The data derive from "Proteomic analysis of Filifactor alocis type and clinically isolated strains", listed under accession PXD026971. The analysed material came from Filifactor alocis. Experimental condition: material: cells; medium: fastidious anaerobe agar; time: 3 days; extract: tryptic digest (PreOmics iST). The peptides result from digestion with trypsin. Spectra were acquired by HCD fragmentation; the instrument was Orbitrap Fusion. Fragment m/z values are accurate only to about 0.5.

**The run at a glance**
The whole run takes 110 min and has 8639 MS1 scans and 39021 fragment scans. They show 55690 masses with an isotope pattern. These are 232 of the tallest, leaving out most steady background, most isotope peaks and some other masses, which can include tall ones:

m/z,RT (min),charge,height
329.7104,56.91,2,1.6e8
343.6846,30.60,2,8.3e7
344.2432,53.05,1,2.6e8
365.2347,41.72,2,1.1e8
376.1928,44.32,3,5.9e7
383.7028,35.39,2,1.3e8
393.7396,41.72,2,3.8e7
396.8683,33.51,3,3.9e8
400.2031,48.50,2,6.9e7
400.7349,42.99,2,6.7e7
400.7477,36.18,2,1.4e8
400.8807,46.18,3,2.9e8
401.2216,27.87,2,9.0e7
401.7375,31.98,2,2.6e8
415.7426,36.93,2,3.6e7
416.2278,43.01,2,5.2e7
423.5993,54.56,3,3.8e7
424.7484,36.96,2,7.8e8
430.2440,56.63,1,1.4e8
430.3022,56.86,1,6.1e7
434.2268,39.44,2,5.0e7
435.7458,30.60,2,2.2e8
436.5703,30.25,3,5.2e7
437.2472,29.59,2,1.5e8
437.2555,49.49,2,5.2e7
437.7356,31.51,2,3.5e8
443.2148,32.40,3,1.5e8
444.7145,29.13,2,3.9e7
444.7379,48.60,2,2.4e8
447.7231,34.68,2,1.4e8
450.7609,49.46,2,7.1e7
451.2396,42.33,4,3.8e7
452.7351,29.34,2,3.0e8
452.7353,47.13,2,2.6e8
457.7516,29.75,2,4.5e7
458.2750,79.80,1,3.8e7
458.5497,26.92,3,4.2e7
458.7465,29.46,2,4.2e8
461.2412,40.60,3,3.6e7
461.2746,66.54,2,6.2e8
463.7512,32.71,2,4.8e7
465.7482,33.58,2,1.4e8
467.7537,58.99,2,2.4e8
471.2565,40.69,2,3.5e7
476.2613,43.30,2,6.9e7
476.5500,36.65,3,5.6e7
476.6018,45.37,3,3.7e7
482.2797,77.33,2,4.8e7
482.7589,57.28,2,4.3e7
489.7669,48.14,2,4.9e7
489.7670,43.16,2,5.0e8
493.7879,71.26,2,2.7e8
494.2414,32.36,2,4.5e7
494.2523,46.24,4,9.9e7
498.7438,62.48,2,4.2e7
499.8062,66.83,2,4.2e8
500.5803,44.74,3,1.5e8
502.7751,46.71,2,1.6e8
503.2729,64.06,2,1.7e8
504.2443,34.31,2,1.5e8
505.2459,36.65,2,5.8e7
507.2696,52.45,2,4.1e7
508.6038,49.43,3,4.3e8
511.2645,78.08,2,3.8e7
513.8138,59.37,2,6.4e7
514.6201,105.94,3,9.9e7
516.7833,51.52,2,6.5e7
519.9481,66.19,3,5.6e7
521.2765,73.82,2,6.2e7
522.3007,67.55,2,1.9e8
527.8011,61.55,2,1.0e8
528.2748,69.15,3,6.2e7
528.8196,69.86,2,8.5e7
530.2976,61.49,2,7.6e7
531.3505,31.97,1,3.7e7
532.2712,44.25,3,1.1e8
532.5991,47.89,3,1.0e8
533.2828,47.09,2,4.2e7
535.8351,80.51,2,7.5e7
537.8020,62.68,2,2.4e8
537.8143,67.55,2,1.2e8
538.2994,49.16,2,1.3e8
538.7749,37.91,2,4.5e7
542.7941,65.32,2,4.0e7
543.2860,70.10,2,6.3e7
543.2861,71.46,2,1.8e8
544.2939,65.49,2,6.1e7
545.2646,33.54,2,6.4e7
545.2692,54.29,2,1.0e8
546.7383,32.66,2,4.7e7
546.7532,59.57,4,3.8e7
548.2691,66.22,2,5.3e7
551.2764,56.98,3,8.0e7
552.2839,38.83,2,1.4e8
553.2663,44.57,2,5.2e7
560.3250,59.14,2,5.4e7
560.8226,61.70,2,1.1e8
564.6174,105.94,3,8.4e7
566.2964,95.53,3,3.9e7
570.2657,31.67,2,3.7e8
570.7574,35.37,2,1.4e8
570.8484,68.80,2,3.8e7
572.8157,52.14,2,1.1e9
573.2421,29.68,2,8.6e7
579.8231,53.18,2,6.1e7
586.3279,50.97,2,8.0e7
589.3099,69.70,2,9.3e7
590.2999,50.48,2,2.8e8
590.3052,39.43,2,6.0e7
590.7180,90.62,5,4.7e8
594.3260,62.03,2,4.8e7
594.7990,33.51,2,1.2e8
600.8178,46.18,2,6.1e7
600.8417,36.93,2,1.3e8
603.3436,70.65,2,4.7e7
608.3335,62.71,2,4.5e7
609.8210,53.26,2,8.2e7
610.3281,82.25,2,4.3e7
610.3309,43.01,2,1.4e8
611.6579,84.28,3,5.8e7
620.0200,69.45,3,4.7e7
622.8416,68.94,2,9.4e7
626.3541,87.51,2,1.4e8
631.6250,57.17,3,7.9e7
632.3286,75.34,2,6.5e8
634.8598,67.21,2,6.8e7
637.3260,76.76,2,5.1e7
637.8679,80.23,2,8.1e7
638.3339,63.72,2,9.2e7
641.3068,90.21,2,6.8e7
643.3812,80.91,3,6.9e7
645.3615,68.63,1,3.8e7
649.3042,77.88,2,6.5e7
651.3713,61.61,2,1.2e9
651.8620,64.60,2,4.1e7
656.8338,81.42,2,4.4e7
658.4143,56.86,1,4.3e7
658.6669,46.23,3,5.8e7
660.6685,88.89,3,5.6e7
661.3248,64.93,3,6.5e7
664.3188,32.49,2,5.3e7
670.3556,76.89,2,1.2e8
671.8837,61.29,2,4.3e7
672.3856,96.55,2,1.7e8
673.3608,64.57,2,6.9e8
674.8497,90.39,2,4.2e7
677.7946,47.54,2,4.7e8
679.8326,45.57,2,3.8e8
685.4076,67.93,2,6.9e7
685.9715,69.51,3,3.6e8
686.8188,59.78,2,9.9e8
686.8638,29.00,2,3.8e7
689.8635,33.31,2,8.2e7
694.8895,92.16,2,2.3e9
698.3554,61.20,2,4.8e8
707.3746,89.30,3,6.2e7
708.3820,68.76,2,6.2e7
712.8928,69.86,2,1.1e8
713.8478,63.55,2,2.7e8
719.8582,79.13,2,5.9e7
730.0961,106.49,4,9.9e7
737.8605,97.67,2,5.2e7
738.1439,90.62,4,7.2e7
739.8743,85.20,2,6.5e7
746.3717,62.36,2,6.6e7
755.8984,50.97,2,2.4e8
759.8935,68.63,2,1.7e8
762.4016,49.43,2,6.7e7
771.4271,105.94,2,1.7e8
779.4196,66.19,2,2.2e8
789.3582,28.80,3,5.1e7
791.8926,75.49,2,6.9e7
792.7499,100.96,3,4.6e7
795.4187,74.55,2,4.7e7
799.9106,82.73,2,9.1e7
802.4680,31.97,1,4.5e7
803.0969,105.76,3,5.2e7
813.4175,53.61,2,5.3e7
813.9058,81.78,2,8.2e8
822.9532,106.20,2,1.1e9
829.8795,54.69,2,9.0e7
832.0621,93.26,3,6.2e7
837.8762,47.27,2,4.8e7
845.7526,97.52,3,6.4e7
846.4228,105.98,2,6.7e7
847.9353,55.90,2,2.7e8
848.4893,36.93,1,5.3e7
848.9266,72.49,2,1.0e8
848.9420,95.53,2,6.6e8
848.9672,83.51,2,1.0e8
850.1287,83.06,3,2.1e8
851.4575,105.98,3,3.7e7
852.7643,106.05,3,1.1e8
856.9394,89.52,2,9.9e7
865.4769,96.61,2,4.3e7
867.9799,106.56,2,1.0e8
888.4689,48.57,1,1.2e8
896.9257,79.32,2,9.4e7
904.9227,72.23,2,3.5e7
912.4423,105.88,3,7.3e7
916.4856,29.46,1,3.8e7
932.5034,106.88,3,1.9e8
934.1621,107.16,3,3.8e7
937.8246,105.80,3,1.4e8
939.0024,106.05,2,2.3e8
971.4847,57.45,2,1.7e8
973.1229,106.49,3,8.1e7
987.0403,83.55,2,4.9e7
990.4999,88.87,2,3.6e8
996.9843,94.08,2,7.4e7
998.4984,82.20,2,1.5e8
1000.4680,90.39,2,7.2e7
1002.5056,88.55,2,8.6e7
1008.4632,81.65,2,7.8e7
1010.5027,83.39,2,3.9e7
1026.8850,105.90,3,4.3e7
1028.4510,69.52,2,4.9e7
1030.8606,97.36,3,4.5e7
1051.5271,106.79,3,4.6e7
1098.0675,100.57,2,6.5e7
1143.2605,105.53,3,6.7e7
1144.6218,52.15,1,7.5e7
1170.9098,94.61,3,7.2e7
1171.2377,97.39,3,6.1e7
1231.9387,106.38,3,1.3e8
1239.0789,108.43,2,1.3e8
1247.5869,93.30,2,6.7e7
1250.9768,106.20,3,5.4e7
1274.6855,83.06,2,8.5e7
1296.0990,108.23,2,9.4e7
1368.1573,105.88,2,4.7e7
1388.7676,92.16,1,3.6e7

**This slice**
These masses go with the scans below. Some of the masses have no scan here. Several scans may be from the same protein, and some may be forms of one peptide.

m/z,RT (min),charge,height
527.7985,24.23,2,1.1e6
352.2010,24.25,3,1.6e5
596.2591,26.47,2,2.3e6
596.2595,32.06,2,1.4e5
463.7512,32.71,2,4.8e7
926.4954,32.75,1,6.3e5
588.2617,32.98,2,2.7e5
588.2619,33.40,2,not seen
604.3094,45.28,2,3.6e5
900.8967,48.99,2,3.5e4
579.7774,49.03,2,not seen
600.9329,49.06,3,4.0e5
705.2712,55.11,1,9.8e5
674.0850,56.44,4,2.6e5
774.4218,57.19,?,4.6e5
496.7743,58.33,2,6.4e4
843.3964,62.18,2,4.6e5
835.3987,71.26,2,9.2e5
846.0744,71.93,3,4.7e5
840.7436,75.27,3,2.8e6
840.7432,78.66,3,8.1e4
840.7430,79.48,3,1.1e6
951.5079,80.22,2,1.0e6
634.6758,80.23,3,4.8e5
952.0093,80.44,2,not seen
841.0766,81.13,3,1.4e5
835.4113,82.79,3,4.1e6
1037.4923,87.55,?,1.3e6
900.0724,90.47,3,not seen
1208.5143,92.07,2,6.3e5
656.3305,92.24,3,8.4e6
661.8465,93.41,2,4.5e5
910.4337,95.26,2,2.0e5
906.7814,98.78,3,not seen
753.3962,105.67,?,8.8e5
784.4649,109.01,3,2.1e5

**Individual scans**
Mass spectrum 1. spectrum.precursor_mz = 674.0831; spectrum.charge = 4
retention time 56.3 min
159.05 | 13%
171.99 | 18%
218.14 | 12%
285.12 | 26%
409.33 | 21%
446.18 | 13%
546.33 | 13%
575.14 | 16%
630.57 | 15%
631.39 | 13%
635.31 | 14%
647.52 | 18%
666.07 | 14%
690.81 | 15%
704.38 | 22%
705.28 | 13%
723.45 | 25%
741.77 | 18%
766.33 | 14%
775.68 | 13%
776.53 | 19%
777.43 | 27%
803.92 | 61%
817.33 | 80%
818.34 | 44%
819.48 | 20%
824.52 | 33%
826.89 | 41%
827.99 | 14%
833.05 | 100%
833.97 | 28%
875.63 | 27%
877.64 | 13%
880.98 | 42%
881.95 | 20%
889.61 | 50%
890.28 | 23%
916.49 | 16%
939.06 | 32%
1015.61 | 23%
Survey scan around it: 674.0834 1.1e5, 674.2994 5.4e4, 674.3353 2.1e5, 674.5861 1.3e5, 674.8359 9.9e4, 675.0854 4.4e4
First choice: NGILEHDTFEHEQNLVIEEGNKK
Confidence: almost certain
Next best: none close
Peak assignments:
- b2, 171.99
- b3, 285.12
- y7^2, 409.33
- y4, 446.18
- y5, 575.14
- b11^2, 647.52
- y6, 704.38
- y6 iso1, 705.28
- y19^3, 766.33
- b13^2, 775.68
- y20^3, 803.92
- y7, 817.33
- y7 iso1, 818.34
- b14^2, 833.05
- b15^2, 889.61
- y8, 916.49
- b16^2, 939.06
- y17^2, 1015.61

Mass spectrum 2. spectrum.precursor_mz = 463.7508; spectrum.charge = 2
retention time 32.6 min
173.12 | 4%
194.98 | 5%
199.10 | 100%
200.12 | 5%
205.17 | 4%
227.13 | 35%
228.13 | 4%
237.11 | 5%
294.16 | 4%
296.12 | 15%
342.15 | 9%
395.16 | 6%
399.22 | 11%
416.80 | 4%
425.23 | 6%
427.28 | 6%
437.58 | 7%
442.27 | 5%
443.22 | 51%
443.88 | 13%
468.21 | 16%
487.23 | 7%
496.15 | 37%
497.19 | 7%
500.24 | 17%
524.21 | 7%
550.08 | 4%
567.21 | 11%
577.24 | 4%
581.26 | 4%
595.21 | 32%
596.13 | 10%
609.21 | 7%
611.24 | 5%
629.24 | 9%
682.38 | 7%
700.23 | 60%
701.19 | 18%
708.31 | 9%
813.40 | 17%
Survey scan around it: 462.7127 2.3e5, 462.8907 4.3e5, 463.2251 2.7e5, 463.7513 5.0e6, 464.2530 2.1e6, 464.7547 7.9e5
First choice: ILAETGHVS
Confidence: almost certain
Next best: none close
Peak assignments:
- a2, 199.10
- y2, 205.17
- b2, 227.13
- y3, 342.15
- y4, 399.22
- b4, 427.28
- y5, 500.24
- b6-H2O, 567.21
- y6-H2O, 611.24
- y6, 629.24
- y7-H2O, 682.38
- y7, 700.23
- y7 iso1, 701.19
- y8, 813.40

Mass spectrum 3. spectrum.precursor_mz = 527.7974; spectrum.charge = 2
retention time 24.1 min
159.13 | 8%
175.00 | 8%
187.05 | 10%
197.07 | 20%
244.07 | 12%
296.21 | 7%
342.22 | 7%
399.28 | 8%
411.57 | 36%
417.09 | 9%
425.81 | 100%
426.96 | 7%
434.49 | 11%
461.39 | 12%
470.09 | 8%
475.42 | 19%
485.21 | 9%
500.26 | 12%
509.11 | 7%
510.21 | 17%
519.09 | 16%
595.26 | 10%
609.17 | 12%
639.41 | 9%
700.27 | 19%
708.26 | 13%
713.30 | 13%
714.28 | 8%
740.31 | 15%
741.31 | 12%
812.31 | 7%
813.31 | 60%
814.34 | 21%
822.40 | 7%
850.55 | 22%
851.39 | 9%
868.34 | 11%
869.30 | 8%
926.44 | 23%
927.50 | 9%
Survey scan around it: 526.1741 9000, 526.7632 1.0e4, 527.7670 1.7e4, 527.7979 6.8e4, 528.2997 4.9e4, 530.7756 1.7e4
Relative to scan 2, the neutral mass is about 128.09 Da heavier. Recurring here: that scan's y3, y4, y5, y7 and y8.
First choice: KILAETGHVS
Confidence: almost certain
Next best: none close
Peak assignments:
- y2-H2O, 187.05
- y3, 342.22
- y4, 399.28
- b8^2, 425.81
- b9^2, 475.42
- y5, 500.26
- parent-H2O^2, 519.09
- b6-NH3, 639.41
- y7, 700.27
- b7, 713.30
- y8, 813.31
- y8 iso1, 814.34
- a8, 822.40
- b8, 850.55
- b8 iso1, 851.39
- y9, 926.44
- y9 iso1, 927.50

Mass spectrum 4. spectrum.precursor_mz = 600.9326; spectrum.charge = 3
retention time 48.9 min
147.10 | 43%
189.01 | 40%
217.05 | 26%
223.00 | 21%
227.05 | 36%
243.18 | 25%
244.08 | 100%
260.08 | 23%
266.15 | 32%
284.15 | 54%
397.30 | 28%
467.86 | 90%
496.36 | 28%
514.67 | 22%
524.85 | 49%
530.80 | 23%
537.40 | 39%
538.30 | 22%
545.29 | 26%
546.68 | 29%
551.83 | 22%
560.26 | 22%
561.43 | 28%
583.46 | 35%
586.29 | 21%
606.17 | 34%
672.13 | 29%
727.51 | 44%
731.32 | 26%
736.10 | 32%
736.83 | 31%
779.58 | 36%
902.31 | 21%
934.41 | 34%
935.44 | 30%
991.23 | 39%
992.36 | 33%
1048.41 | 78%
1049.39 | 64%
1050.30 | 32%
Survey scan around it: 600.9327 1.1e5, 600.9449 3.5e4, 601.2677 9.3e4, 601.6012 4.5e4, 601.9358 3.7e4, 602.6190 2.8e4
First choice: DQSGDSYGGPNYYIHK
Confidence: almost certain
Next best: none close
Peak assignments:
- y1, 147.10
- b2-NH3, 227.05
- b2, 244.08
- y2-H2O, 266.15
- y2, 284.15
- y3, 397.30
- y7^2, 467.86
- y8^2, 496.36
- y9^2, 524.85
- b11-H2O^2, 530.80
- y4, 560.26
- y10^2, 606.17
- y13^2, 736.10
- y14^2, 779.58
- y7, 934.41
- y9, 1048.41
- y9 iso1, 1049.39

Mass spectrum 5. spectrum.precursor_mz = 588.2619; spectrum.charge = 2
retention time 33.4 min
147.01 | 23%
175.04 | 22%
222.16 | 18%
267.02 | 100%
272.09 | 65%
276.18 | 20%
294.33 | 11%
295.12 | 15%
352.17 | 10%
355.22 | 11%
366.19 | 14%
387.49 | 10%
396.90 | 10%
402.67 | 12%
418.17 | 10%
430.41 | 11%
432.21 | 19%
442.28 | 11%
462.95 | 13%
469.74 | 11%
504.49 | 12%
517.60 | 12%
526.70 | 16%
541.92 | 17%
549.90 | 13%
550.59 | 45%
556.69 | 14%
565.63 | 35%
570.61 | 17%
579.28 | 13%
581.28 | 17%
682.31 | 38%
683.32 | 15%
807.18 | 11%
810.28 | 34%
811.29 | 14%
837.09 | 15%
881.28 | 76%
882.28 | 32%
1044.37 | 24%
First choice: MYAQTYQDR
Confidence: almost certain
Next best: none close
Peak assignments:
- y1, 175.04
- a2, 267.02
- y2-H2O, 272.09
- b2, 295.12
- b3, 366.19
- y3, 418.17
- parent-H2O^2, 579.28
- y4, 581.28
- y5, 682.31
- y5 iso1, 683.32
- y6, 810.28
- y6 iso1, 811.29
- y7, 881.28
- y7 iso1, 882.28
- y8, 1044.37

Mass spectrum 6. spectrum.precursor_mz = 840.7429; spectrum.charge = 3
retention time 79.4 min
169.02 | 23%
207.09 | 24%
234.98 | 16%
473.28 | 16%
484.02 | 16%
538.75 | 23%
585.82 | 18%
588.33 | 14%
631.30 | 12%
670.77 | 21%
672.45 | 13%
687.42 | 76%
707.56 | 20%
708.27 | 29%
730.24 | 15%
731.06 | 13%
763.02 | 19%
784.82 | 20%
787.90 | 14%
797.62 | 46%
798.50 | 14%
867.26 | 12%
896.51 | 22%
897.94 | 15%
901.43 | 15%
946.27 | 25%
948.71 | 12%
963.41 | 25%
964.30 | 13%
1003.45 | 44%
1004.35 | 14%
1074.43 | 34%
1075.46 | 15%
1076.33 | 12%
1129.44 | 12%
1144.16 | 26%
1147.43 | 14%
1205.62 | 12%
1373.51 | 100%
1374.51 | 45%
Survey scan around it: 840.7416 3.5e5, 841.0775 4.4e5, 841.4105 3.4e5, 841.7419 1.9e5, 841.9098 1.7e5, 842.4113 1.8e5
First choice: M(+15.99)SPLSDTTNLAPAMAGTDVFTHVK
Confidence: highly likely
Next best: none close
Peak assignments:
- a2, 207.09
- b2, 234.98
- y4, 484.02
- b10^2, 538.75
- y5, 631.30
- y13^2, 687.42
- y6, 730.24
- b16^2, 787.90
- y8, 946.27
- b9, 963.41
- b9 iso1, 964.30
- y9, 1003.45
- y9 iso1, 1004.35
- y10, 1074.43
- y10 iso1, 1075.46
- b11, 1147.43
- y11, 1205.62
- y13, 1373.51
- y13 iso1, 1374.51

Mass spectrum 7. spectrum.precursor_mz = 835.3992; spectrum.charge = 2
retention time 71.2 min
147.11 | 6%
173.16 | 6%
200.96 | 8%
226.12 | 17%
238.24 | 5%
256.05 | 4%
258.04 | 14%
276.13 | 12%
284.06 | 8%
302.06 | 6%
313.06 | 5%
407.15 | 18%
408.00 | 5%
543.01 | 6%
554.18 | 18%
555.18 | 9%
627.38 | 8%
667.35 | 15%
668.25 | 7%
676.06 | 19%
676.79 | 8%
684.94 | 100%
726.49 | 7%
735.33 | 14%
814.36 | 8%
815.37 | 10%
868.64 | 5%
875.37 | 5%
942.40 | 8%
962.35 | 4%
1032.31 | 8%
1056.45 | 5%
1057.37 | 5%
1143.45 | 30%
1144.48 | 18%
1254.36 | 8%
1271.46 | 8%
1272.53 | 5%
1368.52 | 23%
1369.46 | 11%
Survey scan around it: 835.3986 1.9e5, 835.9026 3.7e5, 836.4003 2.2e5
First choice: EATPQSNQFLFMEK
Confidence: almost certain
Next best: none close
Peak assignments:
- y1, 147.11
- a2, 173.16
- b2, 200.96
- y2-H2O, 258.04
- y2, 276.13
- b3-H2O, 284.06
- b3, 302.06
- y3, 407.15
- y3 iso1, 408.00
- y4, 554.18
- y10-H2O^2, 627.38
- y5, 667.35
- y5 iso1, 668.25
- y11^2, 684.94
- y12^2, 735.33
- y6, 814.36
- y7, 942.40
- y8, 1056.45
- y9, 1143.45
- y9 iso1, 1144.48
- y10, 1271.46
- y10 iso1, 1272.53
- y11, 1368.52
- y11 iso1, 1369.46

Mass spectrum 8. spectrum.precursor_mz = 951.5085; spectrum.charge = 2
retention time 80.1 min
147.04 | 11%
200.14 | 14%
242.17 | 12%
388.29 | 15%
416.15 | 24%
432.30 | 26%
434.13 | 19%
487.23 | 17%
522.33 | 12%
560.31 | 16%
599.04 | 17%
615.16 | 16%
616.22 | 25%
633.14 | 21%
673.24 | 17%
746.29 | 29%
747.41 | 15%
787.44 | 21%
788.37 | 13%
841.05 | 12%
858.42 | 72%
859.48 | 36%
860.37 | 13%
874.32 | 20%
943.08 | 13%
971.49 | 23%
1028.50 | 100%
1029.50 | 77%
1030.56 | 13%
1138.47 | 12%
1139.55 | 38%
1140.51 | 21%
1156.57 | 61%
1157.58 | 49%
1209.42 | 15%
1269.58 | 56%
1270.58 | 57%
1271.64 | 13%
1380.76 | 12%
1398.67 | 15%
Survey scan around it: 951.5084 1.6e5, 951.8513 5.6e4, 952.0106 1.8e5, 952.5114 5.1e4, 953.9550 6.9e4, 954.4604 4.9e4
First choice: FGGGDAQLQGIANLQTAIK
Confidence: almost certain
Next best: none close
Peak assignments:
- y1, 147.04
- y2-H2O, 242.17
- b5-H2O, 416.15
- y4, 432.30
- b5, 434.13
- b6-H2O, 487.23
- y5, 560.31
- b7-H2O, 615.16
- b7-NH3, 616.22
- b7, 633.14
- y6, 673.24
- b8, 746.29
- b8 iso1, 747.41
- y7, 787.44
- y7 iso1, 788.37
- y8, 858.42
- y8 iso1, 859.48
- b9, 874.32
- y9, 971.49
- y10, 1028.50
- y10 iso1, 1029.50
- y11-NH3, 1139.55
- y11-NH3 iso1, 1140.51
- y11, 1156.57
- y11 iso1, 1157.58
- y12, 1269.58
- y13-NH3, 1380.76

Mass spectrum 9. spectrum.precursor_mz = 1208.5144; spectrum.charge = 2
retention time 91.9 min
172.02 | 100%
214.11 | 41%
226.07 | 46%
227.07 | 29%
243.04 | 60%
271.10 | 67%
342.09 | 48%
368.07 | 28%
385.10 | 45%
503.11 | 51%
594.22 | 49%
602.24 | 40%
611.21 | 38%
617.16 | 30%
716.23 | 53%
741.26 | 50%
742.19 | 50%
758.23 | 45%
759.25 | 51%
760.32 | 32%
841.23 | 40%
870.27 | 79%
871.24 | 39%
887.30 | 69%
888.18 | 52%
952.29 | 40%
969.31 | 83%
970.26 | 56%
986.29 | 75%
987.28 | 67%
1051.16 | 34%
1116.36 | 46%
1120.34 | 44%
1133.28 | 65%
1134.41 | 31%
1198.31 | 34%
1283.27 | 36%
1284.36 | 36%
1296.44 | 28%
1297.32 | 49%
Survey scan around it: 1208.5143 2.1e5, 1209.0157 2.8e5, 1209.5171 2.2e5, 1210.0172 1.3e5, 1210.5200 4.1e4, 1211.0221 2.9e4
First choice: GNVNPEFEVFYEGSNEENQVD
Confidence: highly likely
Next best: none close
Peak assignments:
- b2, 172.02
- a3, 243.04
- b3, 271.10
- b4-NH3, 368.07
- b4, 385.10
- b6-NH3, 594.22
- b6, 611.21
- b7-NH3, 741.26
- b7, 758.23
- b8-NH3, 870.27
- b8-NH3 iso1, 871.24
- b8, 887.30
- b9-NH3, 969.31
- b9-NH3 iso1, 970.26
- b9, 986.29
- y10, 1120.34
- y11, 1283.27
- y11 iso1, 1284.36
- b11, 1296.44

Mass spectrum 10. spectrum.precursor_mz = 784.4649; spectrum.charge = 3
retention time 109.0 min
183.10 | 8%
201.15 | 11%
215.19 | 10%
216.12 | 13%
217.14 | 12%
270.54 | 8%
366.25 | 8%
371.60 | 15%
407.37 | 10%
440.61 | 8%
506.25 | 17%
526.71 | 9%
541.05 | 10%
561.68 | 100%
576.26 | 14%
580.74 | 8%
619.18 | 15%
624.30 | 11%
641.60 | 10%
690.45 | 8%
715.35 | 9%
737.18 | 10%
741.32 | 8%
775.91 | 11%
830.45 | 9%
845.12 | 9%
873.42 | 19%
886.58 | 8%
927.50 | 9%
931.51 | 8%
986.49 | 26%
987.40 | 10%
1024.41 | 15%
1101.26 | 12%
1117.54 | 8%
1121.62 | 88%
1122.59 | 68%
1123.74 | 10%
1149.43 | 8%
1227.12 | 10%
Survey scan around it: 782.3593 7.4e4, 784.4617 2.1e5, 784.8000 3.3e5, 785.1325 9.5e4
First choice: SQFNVSPILMLPPVIVIATIAK
Confidence: almost certain
Next best: none close
Peak assignments:
- y2-NH3, 201.15
- b2, 216.12
- y11^2, 561.68
- b5, 576.26
- y7, 715.35
- y16^2, 845.12
- b8, 873.42
- y9, 927.50
- b9, 986.49
- b9 iso1, 987.40
- b10, 1117.54
- y11, 1121.62
- y11 iso1, 1122.59

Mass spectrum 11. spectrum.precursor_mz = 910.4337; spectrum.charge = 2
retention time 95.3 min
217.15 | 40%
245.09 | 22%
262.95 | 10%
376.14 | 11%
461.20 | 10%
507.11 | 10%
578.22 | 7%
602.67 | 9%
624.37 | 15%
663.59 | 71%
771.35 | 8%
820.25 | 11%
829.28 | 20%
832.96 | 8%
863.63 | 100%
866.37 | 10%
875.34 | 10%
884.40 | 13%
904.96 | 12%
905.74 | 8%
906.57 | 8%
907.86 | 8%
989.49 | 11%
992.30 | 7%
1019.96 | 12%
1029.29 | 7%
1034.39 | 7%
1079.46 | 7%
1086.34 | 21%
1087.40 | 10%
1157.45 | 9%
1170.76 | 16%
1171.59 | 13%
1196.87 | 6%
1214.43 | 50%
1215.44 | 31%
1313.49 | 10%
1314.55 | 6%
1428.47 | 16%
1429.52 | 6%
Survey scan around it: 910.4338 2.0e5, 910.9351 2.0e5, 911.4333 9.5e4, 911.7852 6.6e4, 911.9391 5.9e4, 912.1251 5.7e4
First choice: MLFDVGASDLFYENAK
Confidence: almost certain
Next best: none close
Peak assignments:
- a2, 217.15
- b2, 245.09
- y4, 461.20
- b4, 507.11
- a5, 578.22
- y5, 624.37
- b6, 663.59
- y6, 771.35
- y7-H2O, 866.37
- y7, 884.40
- y9, 1086.34
- y9 iso1, 1087.40
- y10, 1157.45
- y11, 1214.43
- y11 iso1, 1215.44
- y12, 1313.49
- y12 iso1, 1314.55
- y13, 1428.47
- y13 iso1, 1429.52

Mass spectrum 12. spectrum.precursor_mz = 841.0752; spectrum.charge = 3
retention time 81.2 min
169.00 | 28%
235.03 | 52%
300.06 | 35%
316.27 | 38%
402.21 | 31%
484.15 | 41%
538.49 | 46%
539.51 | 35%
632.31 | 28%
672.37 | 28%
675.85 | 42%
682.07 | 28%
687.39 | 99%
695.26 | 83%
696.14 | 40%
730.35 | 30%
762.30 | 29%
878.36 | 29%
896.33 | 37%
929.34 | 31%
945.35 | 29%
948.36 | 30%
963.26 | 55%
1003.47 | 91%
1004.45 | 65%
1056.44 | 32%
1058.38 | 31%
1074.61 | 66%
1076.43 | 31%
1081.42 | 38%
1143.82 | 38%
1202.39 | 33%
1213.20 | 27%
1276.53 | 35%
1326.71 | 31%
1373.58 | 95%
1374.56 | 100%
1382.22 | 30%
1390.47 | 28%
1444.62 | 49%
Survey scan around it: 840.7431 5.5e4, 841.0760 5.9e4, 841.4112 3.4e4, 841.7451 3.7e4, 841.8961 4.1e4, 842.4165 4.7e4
First choice: M(+15.99)SPLSDTTNLAPAMAGTDVFTHVK with an M+1 precursor
Confidence: highly likely
Next best: none close
Peak assignments:
- b2, 235.03
- y5^2, 316.27
- y4, 484.15
- y13^2, 687.39
- y6, 730.35
- y17-NH3^2 or y17-H2O^2, 878.36
- b18^2, 896.33
- b9-H2O or b19^2, 945.35
- b9, 963.26
- y9, 1003.47
- y9 iso1, 1004.45
- b10-H2O, 1058.38
- y10, 1074.61
- b10, 1076.43
- y22^2, 1143.82
- y12, 1276.53
- y13, 1373.58
- y13 iso1, 1374.56
- y14, 1444.62

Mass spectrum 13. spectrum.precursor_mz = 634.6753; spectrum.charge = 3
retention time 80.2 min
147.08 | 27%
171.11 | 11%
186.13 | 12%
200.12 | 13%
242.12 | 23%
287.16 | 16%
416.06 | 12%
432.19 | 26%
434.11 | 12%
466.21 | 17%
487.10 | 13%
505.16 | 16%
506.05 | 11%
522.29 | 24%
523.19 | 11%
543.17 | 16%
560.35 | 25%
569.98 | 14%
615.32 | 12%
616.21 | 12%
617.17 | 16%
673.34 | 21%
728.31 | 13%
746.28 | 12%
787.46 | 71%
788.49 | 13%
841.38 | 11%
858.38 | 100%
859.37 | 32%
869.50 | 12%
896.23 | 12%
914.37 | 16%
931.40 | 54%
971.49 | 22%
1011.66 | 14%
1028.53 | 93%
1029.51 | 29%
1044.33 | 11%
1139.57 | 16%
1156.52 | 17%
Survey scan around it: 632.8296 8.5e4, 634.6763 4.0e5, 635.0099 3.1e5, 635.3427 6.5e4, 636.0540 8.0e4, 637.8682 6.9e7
Same neutral mass as scan 8, in a different charge state and at about the same time. Shared peaks include that scan's y4, y5, y6, y7, y8, y9, y10 and y11.
First choice: FGGGDAQLQGIANLQTAIK
Confidence: almost certain
Next best: none close
Peak assignments:
- y1, 147.08
- y2-H2O, 242.12
- b5-H2O, 416.06
- y4, 432.19
- b5, 434.11
- b10^2, 466.21
- b6-H2O, 487.10
- b6, 505.16
- y5-NH3, 543.17
- y5, 560.35
- y11-H2O^2, 569.98
- b13^2, 615.32
- b7-NH3, 616.21
- y6, 673.34
- b8-H2O, 728.31
- b8, 746.28
- y7, 787.46
- y7 iso1, 788.49
- y8-NH3, 841.38
- y8, 858.38
- y8 iso1, 859.37
- b18-H2O^2 or y18-NH3^2, 869.50
- b10-NH3, 914.37
- b10, 931.40
- y9, 971.49
- y10, 1028.53
- y10 iso1, 1029.51
- b11, 1044.33
- y11-NH3, 1139.57
- y11, 1156.52

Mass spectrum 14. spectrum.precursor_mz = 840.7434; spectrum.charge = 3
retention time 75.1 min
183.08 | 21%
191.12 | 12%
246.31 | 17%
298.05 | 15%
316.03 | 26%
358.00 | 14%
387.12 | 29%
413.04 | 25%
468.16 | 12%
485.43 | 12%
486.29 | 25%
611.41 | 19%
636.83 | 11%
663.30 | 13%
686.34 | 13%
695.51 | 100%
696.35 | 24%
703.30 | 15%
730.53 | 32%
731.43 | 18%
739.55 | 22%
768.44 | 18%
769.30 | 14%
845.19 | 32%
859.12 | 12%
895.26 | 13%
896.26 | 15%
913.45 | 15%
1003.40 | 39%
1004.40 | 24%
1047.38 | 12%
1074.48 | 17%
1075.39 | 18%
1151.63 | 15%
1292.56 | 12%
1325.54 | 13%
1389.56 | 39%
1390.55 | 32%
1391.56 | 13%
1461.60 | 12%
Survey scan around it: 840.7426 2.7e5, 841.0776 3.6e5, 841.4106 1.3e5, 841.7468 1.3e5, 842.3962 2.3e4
First choice: MSPLSDTTNLAPAM(+15.99)AGTDVFTHVK
Confidence: highly likely
Next best: none close
Peak assignments:
- b3-H2O, 298.05
- b3, 316.03
- y11^2, 611.41
- y13-H2O^2, 686.34
- y13^2, 695.51
- y6 or y14^2, 730.53
- y7, 845.19
- b18^2, 896.26
- y9, 1003.40
- y9 iso1, 1004.40
- y10, 1074.48
- y22^2, 1151.63
- y12, 1292.56
- y13, 1389.56
- y13 iso1, 1390.55

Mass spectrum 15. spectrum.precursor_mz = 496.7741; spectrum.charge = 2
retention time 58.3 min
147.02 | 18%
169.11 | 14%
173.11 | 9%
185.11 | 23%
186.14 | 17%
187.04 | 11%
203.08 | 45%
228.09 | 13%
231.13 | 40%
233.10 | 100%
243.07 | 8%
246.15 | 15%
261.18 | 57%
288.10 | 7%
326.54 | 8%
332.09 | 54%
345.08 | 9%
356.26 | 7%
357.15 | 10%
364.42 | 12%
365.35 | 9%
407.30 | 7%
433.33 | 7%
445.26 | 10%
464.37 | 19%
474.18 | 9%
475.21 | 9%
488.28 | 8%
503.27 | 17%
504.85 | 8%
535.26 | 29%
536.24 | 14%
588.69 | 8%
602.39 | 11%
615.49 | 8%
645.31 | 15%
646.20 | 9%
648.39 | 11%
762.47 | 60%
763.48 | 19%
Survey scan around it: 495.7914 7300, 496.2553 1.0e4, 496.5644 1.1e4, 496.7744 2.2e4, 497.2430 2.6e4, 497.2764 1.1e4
First choice: TENIAGFIK
Confidence: highly likely
Next best: TEIIELM(+15.99)K (less likely)
Peak assignments (top candidate):
- y1, 147.02
- a2, 203.08
- b2, 231.13
- y4^2, 233.10
- y2-NH3, 243.07
- b3, 345.08
- y3, 407.30
- y4, 464.37
- y5, 535.26
- y6, 648.39
- y7, 762.47
- y7 iso1, 763.48

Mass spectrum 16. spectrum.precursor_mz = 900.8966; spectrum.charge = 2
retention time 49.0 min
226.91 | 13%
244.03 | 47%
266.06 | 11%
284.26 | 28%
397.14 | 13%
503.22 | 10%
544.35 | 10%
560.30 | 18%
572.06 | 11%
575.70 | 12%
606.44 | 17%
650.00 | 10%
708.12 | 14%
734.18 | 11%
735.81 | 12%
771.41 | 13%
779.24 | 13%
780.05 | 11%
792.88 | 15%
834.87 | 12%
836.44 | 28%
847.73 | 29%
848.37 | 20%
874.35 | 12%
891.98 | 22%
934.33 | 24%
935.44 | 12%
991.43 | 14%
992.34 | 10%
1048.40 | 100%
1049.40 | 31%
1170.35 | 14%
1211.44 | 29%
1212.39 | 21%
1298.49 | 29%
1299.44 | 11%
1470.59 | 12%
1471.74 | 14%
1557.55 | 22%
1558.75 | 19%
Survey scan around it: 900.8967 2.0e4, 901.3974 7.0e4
Same neutral mass as scan 4, at another charge and at about the same time. Recurring here: that scan's y2, y3, y4, y7, y9, y10^2, y13^2 and y14^2.
First choice: DQSGDSYGGPNYYIHK
Confidence: almost certain
Next best: none close
Peak assignments:
- b2-NH3, 226.91
- b2, 244.03
- y2-H2O, 266.06
- y2, 284.26
- y3, 397.14
- b5, 503.22
- y4, 560.30
- b6-H2O, 572.06
- y10^2, 606.44
- y11^2, 650.00
- y13^2, 735.81
- y14^2, 779.24
- parent-H2O^2, 891.98
- y7, 934.33
- y7 iso1, 935.44
- y8, 991.43
- y8 iso1, 992.34
- y9, 1048.40
- y9 iso1, 1049.40
- y10, 1211.44
- y10 iso1, 1212.39
- y11, 1298.49
- y11 iso1, 1299.44
- y13, 1470.59
- y13 iso1, 1471.74
- y14, 1557.55
- y14 iso1, 1558.75

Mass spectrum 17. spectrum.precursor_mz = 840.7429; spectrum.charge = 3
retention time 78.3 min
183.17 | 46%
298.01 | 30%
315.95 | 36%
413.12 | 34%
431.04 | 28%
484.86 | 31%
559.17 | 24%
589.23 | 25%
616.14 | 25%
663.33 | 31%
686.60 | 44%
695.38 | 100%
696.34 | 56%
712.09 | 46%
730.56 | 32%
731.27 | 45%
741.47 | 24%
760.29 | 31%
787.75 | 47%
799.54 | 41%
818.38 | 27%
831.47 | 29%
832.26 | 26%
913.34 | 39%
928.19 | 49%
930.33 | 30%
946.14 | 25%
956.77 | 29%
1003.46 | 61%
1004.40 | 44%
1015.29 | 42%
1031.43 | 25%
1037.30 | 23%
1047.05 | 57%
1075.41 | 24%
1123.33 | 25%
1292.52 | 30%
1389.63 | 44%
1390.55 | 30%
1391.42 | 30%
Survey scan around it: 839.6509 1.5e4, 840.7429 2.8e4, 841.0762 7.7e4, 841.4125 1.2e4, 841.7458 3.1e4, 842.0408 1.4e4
Same precursor as scan 14, but 3 min later. The peaks in common include scan 14's b3, y9, y12, y13 and y13^2.
First choice: MSPLSDTTNLAPAM(+15.99)AGTDVFTHVK
Confidence: highly likely
Next best: none close
Peak assignments:
- b3-H2O, 298.01
- b3, 315.95
- y13^2, 695.38
- y6, 730.56
- y14^2, 731.27
- b16^2 or y15^2, 787.75
- b9-NH3, 930.33
- y9, 1003.46
- y9 iso1, 1004.40
- y20-H2O^2, 1037.30
- y12, 1292.52
- y13, 1389.63
- y13 iso1, 1390.55

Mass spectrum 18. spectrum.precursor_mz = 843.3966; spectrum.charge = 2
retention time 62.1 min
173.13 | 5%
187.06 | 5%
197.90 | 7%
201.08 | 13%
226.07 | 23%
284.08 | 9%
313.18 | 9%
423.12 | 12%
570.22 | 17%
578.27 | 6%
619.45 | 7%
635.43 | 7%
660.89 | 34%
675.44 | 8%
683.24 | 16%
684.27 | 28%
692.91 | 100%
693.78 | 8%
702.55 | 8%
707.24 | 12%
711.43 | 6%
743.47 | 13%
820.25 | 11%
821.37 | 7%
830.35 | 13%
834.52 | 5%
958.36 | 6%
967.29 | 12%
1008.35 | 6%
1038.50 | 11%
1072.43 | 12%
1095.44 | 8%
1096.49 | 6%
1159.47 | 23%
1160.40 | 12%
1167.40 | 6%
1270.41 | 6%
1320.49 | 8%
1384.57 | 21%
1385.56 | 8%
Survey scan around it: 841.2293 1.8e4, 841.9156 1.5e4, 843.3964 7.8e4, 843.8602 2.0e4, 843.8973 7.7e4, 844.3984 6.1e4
Against scan 7, the neutral mass is about 15.99 Da heavier. Shared peaks include scan 7's b2. Shifted by that mass: scan 7's y3 to 423.12, y4 to 570.22, y5 to 683.24, y6 to 830.35, y7 to 958.36.
First choice: EATPQSNQFLFM(+15.99)EK
Confidence: almost certain
Next best: none close
Peak assignments:
- a2, 173.13
- b2, 201.08
- b3-H2O, 284.08
- y3, 423.12
- y4, 570.22
- y10-H2O^2, 635.43
- y5, 683.24
- y11^2, 692.91
- y12^2, 743.47
- y6, 830.35
- parent-H2O^2, 834.52
- y7, 958.36
- y8, 1072.43
- y9, 1159.47
- y9 iso1, 1160.40
- y10-NH3, 1270.41
- y11, 1384.57
- y11 iso1, 1385.56

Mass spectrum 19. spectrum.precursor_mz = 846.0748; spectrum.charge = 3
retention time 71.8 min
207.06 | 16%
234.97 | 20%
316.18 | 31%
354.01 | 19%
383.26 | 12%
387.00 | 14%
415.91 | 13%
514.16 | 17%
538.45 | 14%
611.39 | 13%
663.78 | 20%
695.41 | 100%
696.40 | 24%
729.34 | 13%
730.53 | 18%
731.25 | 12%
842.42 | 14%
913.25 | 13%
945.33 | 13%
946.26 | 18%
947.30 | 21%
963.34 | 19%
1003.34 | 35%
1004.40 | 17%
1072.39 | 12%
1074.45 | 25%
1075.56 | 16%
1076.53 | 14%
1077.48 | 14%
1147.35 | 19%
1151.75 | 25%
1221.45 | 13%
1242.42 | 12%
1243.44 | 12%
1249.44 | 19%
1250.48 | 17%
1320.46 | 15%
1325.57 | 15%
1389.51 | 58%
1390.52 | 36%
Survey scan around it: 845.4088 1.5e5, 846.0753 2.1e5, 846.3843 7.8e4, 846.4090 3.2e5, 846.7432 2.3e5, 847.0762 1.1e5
Against scan 14, the neutral mass is about 15.99 Da heavier. Recurring here: scan 14's y9, y10, y11^2, y13, y13^2 and y22^2.
First choice: M(+15.99)SPLSDTTNLAPAM(+15.99)AGTDVFTHVK
Confidence: almost certain
Next best: none close
Peak assignments:
- a2, 207.06
- b2, 234.97
- y5^2, 316.18
- y3, 383.26
- b5-H2O, 514.16
- y11^2, 611.39
- y13^2, 695.41
- y6 or y14^2, 730.53
- b9-H2O or y18^2, 945.33
- y8 or b9-NH3, 946.26
- b9, 963.34
- y9, 1003.34
- y9 iso1, 1004.40
- y10, 1074.45
- y10 iso1, 1075.56
- b11, 1147.35
- y22^2, 1151.75
- y11, 1221.45
- y13, 1389.51
- y13 iso1, 1390.52

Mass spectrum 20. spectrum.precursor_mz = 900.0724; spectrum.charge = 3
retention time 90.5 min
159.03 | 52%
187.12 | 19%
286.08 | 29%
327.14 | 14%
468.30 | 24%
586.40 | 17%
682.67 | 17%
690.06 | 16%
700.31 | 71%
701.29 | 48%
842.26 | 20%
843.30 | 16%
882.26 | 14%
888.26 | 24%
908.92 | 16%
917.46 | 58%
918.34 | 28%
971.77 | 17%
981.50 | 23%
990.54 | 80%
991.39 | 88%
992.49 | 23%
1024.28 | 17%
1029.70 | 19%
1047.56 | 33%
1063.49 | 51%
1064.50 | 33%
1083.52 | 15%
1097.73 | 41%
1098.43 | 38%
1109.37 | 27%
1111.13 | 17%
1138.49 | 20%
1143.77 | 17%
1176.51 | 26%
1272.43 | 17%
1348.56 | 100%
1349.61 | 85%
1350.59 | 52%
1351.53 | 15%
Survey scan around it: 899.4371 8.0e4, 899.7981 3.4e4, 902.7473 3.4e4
First choice: none found

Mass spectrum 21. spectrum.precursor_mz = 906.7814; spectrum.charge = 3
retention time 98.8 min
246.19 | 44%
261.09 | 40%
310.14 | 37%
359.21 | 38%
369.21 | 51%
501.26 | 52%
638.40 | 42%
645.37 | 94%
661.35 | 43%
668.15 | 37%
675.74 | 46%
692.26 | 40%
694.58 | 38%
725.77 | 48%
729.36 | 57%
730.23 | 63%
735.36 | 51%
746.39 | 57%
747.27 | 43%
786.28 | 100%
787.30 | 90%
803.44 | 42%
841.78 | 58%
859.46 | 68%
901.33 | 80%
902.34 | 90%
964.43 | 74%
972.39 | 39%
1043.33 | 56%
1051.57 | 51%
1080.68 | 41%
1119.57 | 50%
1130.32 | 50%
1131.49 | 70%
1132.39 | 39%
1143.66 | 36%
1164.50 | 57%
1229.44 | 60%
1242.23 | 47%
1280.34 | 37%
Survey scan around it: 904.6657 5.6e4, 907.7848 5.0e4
First choice: not identified

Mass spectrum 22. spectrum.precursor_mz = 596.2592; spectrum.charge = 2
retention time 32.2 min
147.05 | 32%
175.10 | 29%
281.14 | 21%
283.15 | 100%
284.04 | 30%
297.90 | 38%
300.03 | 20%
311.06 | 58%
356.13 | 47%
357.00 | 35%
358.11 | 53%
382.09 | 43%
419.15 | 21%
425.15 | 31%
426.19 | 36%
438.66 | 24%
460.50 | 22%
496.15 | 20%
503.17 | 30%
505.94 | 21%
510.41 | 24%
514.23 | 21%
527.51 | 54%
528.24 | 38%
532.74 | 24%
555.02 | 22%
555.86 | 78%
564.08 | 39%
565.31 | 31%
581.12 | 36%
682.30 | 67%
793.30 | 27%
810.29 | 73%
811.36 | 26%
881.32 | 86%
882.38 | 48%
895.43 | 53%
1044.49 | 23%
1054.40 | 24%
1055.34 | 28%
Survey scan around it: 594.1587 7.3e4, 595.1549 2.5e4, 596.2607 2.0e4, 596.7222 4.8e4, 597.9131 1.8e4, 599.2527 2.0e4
Compared with scan 5, the neutral mass is about 15.99 Da heavier. Shared peaks include that scan's y1, y4, y5, y6, y7 and y8. Moved by the same mass: that scan's b2 to 311.06, b3 to 382.09.
First choice: M(+15.99)YAQTYQDR
Confidence: almost certain
Next best: none close
Peak assignments:
- y1, 175.10
- a2, 283.15
- b2, 311.06
- b3, 382.09
- y4, 581.12
- y5, 682.30
- y6-NH3, 793.30
- y6, 810.29
- y6 iso1, 811.36
- y7, 881.32
- y7 iso1, 882.38
- y8, 1044.49

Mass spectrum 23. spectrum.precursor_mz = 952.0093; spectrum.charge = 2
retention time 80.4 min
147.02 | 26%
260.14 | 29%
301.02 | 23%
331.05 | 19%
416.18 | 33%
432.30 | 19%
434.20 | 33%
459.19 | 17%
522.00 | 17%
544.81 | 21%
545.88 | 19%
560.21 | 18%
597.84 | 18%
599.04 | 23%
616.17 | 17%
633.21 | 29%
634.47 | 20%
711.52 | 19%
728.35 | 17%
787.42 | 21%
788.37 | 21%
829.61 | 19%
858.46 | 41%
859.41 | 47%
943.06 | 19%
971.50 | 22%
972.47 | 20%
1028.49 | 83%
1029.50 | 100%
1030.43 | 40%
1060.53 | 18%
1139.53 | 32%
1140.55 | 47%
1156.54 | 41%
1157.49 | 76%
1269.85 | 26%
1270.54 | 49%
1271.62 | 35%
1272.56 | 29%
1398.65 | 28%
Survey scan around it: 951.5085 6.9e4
First choice: FGGGDAQLQGIANLQTAIK with an M+1 precursor
Confidence: almost certain
Next best: none close
Peak assignments:
- y1, 147.02
- y2, 260.14
- b4-H2O, 301.02
- y3, 331.05
- b5-H2O, 416.18
- y4, 432.30
- b5, 434.20
- y5, 560.21
- b7-NH3, 616.17
- b7, 633.21
- b8-H2O, 728.35
- y7, 787.42
- y8, 858.46
- y9, 971.50
- y10, 1028.49
- y11, 1156.54
- y12, 1269.85

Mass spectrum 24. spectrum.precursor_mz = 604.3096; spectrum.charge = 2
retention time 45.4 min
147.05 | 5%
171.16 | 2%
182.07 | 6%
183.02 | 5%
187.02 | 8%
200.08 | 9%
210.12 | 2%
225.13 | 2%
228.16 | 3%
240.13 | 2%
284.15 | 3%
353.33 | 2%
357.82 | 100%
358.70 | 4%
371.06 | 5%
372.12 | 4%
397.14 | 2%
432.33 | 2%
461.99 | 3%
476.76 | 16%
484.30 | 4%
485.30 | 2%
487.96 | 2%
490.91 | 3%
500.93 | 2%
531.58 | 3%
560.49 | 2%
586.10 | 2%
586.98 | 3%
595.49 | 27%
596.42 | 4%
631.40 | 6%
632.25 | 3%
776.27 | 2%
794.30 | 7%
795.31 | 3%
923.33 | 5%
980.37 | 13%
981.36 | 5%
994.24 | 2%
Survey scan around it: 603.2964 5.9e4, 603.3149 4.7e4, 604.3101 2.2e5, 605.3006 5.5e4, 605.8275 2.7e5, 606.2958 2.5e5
First choice: QVGEYFLSHK
Confidence: almost certain
Next best: none close
Peak assignments:
- y1, 147.05
- a2, 200.08
- b2-H2O, 210.12
- b2, 228.16
- y2, 284.15
- y3, 371.06
- b4-NH3, 397.14
- y4, 484.30
- y4 iso1, 485.30
- y8^2, 490.91
- parent-H2O^2, 595.49
- y5, 631.40
- y5 iso1, 632.25
- y6-H2O, 776.27
- y6, 794.30
- y6 iso1, 795.31
- y7, 923.33
- y8, 980.37
- y8 iso1, 981.36

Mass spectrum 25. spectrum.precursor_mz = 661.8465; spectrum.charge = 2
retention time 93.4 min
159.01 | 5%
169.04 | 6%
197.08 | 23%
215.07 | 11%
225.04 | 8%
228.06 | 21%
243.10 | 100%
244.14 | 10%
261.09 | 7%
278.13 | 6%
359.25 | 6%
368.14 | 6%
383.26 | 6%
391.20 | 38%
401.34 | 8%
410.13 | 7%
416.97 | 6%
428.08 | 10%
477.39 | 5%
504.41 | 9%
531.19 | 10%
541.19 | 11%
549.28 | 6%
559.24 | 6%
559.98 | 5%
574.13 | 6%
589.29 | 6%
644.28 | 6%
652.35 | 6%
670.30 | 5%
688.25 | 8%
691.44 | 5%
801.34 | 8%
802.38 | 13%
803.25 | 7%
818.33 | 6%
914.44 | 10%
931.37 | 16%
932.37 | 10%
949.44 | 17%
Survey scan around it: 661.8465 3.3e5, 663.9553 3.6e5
First choice: INYLSAGTEIEL
Confidence: highly likely
Next best: none close
Peak assignments:
- b2, 228.06
- y2-H2O, 243.10
- y2, 261.09
- b3, 391.20
- b4, 504.41
- b5-NH3, 574.13
- b6-H2O, 644.28
- a7, 691.44
- y8-H2O, 801.34
- b8-H2O, 802.38
- b8-H2O iso1, 803.25
- y9-H2O, 914.44
- b9-H2O, 931.37
- b9, 949.44

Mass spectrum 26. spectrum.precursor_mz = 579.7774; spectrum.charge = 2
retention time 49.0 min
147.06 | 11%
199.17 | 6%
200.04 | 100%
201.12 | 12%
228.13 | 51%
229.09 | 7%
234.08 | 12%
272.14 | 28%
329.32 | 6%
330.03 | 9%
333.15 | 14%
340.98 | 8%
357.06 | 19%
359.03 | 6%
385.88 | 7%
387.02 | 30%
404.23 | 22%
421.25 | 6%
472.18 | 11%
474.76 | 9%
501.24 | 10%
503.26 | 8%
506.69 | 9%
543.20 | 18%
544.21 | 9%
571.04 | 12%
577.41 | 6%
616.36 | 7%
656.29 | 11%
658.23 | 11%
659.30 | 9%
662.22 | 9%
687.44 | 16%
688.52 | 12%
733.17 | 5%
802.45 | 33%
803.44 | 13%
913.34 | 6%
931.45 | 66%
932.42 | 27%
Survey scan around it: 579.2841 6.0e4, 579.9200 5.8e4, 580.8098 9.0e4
First choice: no reliable match

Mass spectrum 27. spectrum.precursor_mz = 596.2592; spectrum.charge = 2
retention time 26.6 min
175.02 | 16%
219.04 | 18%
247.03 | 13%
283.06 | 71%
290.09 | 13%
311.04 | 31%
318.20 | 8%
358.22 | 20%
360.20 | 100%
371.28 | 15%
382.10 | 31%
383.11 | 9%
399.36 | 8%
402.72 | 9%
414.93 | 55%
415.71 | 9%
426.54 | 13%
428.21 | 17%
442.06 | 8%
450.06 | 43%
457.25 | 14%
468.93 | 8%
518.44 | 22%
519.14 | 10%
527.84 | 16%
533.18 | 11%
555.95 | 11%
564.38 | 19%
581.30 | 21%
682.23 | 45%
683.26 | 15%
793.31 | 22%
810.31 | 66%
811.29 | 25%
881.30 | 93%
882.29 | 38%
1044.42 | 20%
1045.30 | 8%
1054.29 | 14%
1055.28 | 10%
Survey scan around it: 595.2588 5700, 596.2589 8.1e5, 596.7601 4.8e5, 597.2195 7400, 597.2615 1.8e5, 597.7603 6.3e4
The same precursor as scan 22, but 6 min earlier. Recurring here: that scan's b2, b3, y1, y4, y5, y6, y7 and y8.
First choice: M(+15.99)YAQTYQDR
Confidence: almost certain
Next best: none close
Peak assignments:
- y1, 175.02
- a2, 283.06
- y2, 290.09
- b2, 311.04
- b3, 382.10
- b3 iso1, 383.11
- y4, 581.30
- y5, 682.23
- y5 iso1, 683.26
- y6-NH3, 793.31
- y6, 810.31
- y6 iso1, 811.29
- y7, 881.30
- y7 iso1, 882.29
- y8, 1044.42
- y8 iso1, 1045.30

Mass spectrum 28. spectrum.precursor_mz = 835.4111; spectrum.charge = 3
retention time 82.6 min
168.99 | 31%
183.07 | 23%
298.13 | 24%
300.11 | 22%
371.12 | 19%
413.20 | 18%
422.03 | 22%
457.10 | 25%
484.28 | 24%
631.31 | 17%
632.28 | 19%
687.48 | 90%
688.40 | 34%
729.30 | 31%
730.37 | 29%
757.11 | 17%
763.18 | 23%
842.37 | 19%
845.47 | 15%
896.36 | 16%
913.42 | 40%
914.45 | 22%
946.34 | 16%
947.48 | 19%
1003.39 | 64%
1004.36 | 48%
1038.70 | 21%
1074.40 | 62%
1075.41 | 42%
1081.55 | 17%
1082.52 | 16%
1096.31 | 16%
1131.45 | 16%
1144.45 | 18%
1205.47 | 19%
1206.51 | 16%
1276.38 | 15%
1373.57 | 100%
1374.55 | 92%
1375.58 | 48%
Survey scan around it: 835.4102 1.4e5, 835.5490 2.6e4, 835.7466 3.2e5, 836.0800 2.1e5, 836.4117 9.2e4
Relative to scan 6, the neutral mass is about 16.00 Da lighter. Recurring here: scan 6's y4, y5, y8, y9, y10, y11, y13 and y13^2. Shifted by that mass: that scan's b9 to 947.48, b11 to 1131.45.
First choice: MSPLSDTTNLAPAMAGTDVFTHVK
Confidence: almost certain
Next best: none close
Peak assignments:
- b3-H2O, 298.13
- y4, 484.28
- y5, 631.31
- y13^2, 687.48
- y7, 845.47
- y8, 946.34
- b9, 947.48
- y9, 1003.39
- y9 iso1, 1004.36
- y20^2, 1038.70
- y10, 1074.40
- y10 iso1, 1075.41
- b11, 1131.45
- y11, 1205.47
- y11 iso1, 1206.51
- y12, 1276.38
- y13, 1373.57
- y13 iso1, 1374.55

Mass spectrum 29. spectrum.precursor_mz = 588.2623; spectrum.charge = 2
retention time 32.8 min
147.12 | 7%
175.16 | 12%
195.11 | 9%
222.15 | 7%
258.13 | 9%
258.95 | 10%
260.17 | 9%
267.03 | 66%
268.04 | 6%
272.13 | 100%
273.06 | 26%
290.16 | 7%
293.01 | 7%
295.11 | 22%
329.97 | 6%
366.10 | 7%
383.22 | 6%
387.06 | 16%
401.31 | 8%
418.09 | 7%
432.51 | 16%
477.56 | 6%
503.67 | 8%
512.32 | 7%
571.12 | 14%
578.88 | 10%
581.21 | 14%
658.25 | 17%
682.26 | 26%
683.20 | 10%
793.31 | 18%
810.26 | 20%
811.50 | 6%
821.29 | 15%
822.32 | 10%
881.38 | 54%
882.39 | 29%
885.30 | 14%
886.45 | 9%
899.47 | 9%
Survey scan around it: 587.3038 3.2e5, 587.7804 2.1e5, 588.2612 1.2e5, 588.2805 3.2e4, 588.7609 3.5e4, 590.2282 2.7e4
The same precursor as scan 5. Shared peaks include scan 5's b2, b3, y1, y3, y4, y5, y6 and y7.
First choice: MYAQTYQDR
Confidence: almost certain
Next best: none close
Peak assignments:
- y1, 175.16
- a2, 267.03
- y2-H2O, 272.13
- y2, 290.16
- b2, 295.11
- b3, 366.10
- y3, 418.09
- y4, 581.21
- y5, 682.26
- y5 iso1, 683.20
- y6-NH3, 793.31
- y6, 810.26
- y7, 881.38
- y7 iso1, 882.39

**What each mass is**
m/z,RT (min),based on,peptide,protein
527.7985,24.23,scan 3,KILAETGHVS,nhaC
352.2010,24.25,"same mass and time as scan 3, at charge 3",KILAETGHVS,nhaC
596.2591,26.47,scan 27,M(+15.99)YAQTYQDR,nhaC
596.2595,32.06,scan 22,M(+15.99)YAQTYQDR,nhaC
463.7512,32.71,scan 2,ILAETGHVS,nhaC
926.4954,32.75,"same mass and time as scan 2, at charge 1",ILAETGHVS,nhaC
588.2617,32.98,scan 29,MYAQTYQDR,nhaC
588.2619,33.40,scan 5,MYAQTYQDR,nhaC
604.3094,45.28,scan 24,QVGEYFLSHK,Metallo-beta-lactamase domain protein (D6GQH9)
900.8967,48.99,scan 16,DQSGDSYGGPNYYIHK,agcS
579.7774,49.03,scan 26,unknown,-
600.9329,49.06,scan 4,DQSGDSYGGPNYYIHK,agcS
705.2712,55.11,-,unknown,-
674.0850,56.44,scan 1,NGILEHDTFEHEQNLVIEEGNKK,Metallo-beta-lactamase domain protein (D6GQH9)
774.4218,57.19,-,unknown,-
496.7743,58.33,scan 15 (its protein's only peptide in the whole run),TENIAGFIK,addA (rests on one peptide)
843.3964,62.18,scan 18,EATPQSNQFLFM(+15.99)EK,Metallo-beta-lactamase domain protein (D6GQH9)
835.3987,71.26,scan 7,EATPQSNQFLFMEK,Metallo-beta-lactamase domain protein (D6GQH9)
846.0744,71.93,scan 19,M(+15.99)SPLSDTTNLAPAM(+15.99)AGTDVFTHVK,nhaC
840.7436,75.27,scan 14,MSPLSDTTNLAPAM(+15.99)AGTDVFTHVK,nhaC
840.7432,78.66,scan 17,MSPLSDTTNLAPAM(+15.99)AGTDVFTHVK,nhaC
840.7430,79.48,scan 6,M(+15.99)SPLSDTTNLAPAMAGTDVFTHVK,nhaC
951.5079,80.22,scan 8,FGGGDAQLQGIANLQTAIK,nhaC
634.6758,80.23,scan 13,FGGGDAQLQGIANLQTAIK,nhaC
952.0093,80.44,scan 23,FGGGDAQLQGIANLQTAIK with an M+1 precursor,nhaC
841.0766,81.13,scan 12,M(+15.99)SPLSDTTNLAPAMAGTDVFTHVK with an M+1 precursor,nhaC
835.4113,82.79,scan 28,MSPLSDTTNLAPAMAGTDVFTHVK,nhaC
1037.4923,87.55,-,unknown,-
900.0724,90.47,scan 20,unknown,-
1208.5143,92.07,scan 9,GNVNPEFEVFYEGSNEENQVD,agcS
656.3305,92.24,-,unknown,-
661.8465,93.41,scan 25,INYLSAGTEIEL,Metallo-beta-lactamase domain protein (D6GQH9)
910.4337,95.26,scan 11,MLFDVGASDLFYENAK,Metallo-beta-lactamase domain protein (D6GQH9)
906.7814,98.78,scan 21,unknown,-
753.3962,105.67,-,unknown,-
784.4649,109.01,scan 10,SQFNVSPILMLPPVIVIATIAK,nhaC

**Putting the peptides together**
- Scans 1, 7, 11, 18, 24 and 25: 5 peptides of Metallo-beta-lactamase domain protein (HMPREF0389_00954, D6GQH9). These scans cover residues 33-48, 143-179, 230-239 and 264-275 of its 275 residues.
- Scans 2, 3, 5, 6, 8, 10, 12, 13, 14, 17, 19, 22, 23, 27, 28 and 29: 6 peptides of Na+/H+ antiporter NhaC (nhaC, E8RK79). These scans cover residues 170-193, 217-257, 400-408 and 486-495 of its 495 residues.
- Scans 4, 9 and 16: 2 peptides of Amino acid carrier protein (agcS, D6GTB7). These scans cover residues 131-146 and 470-490 of its 490 residues.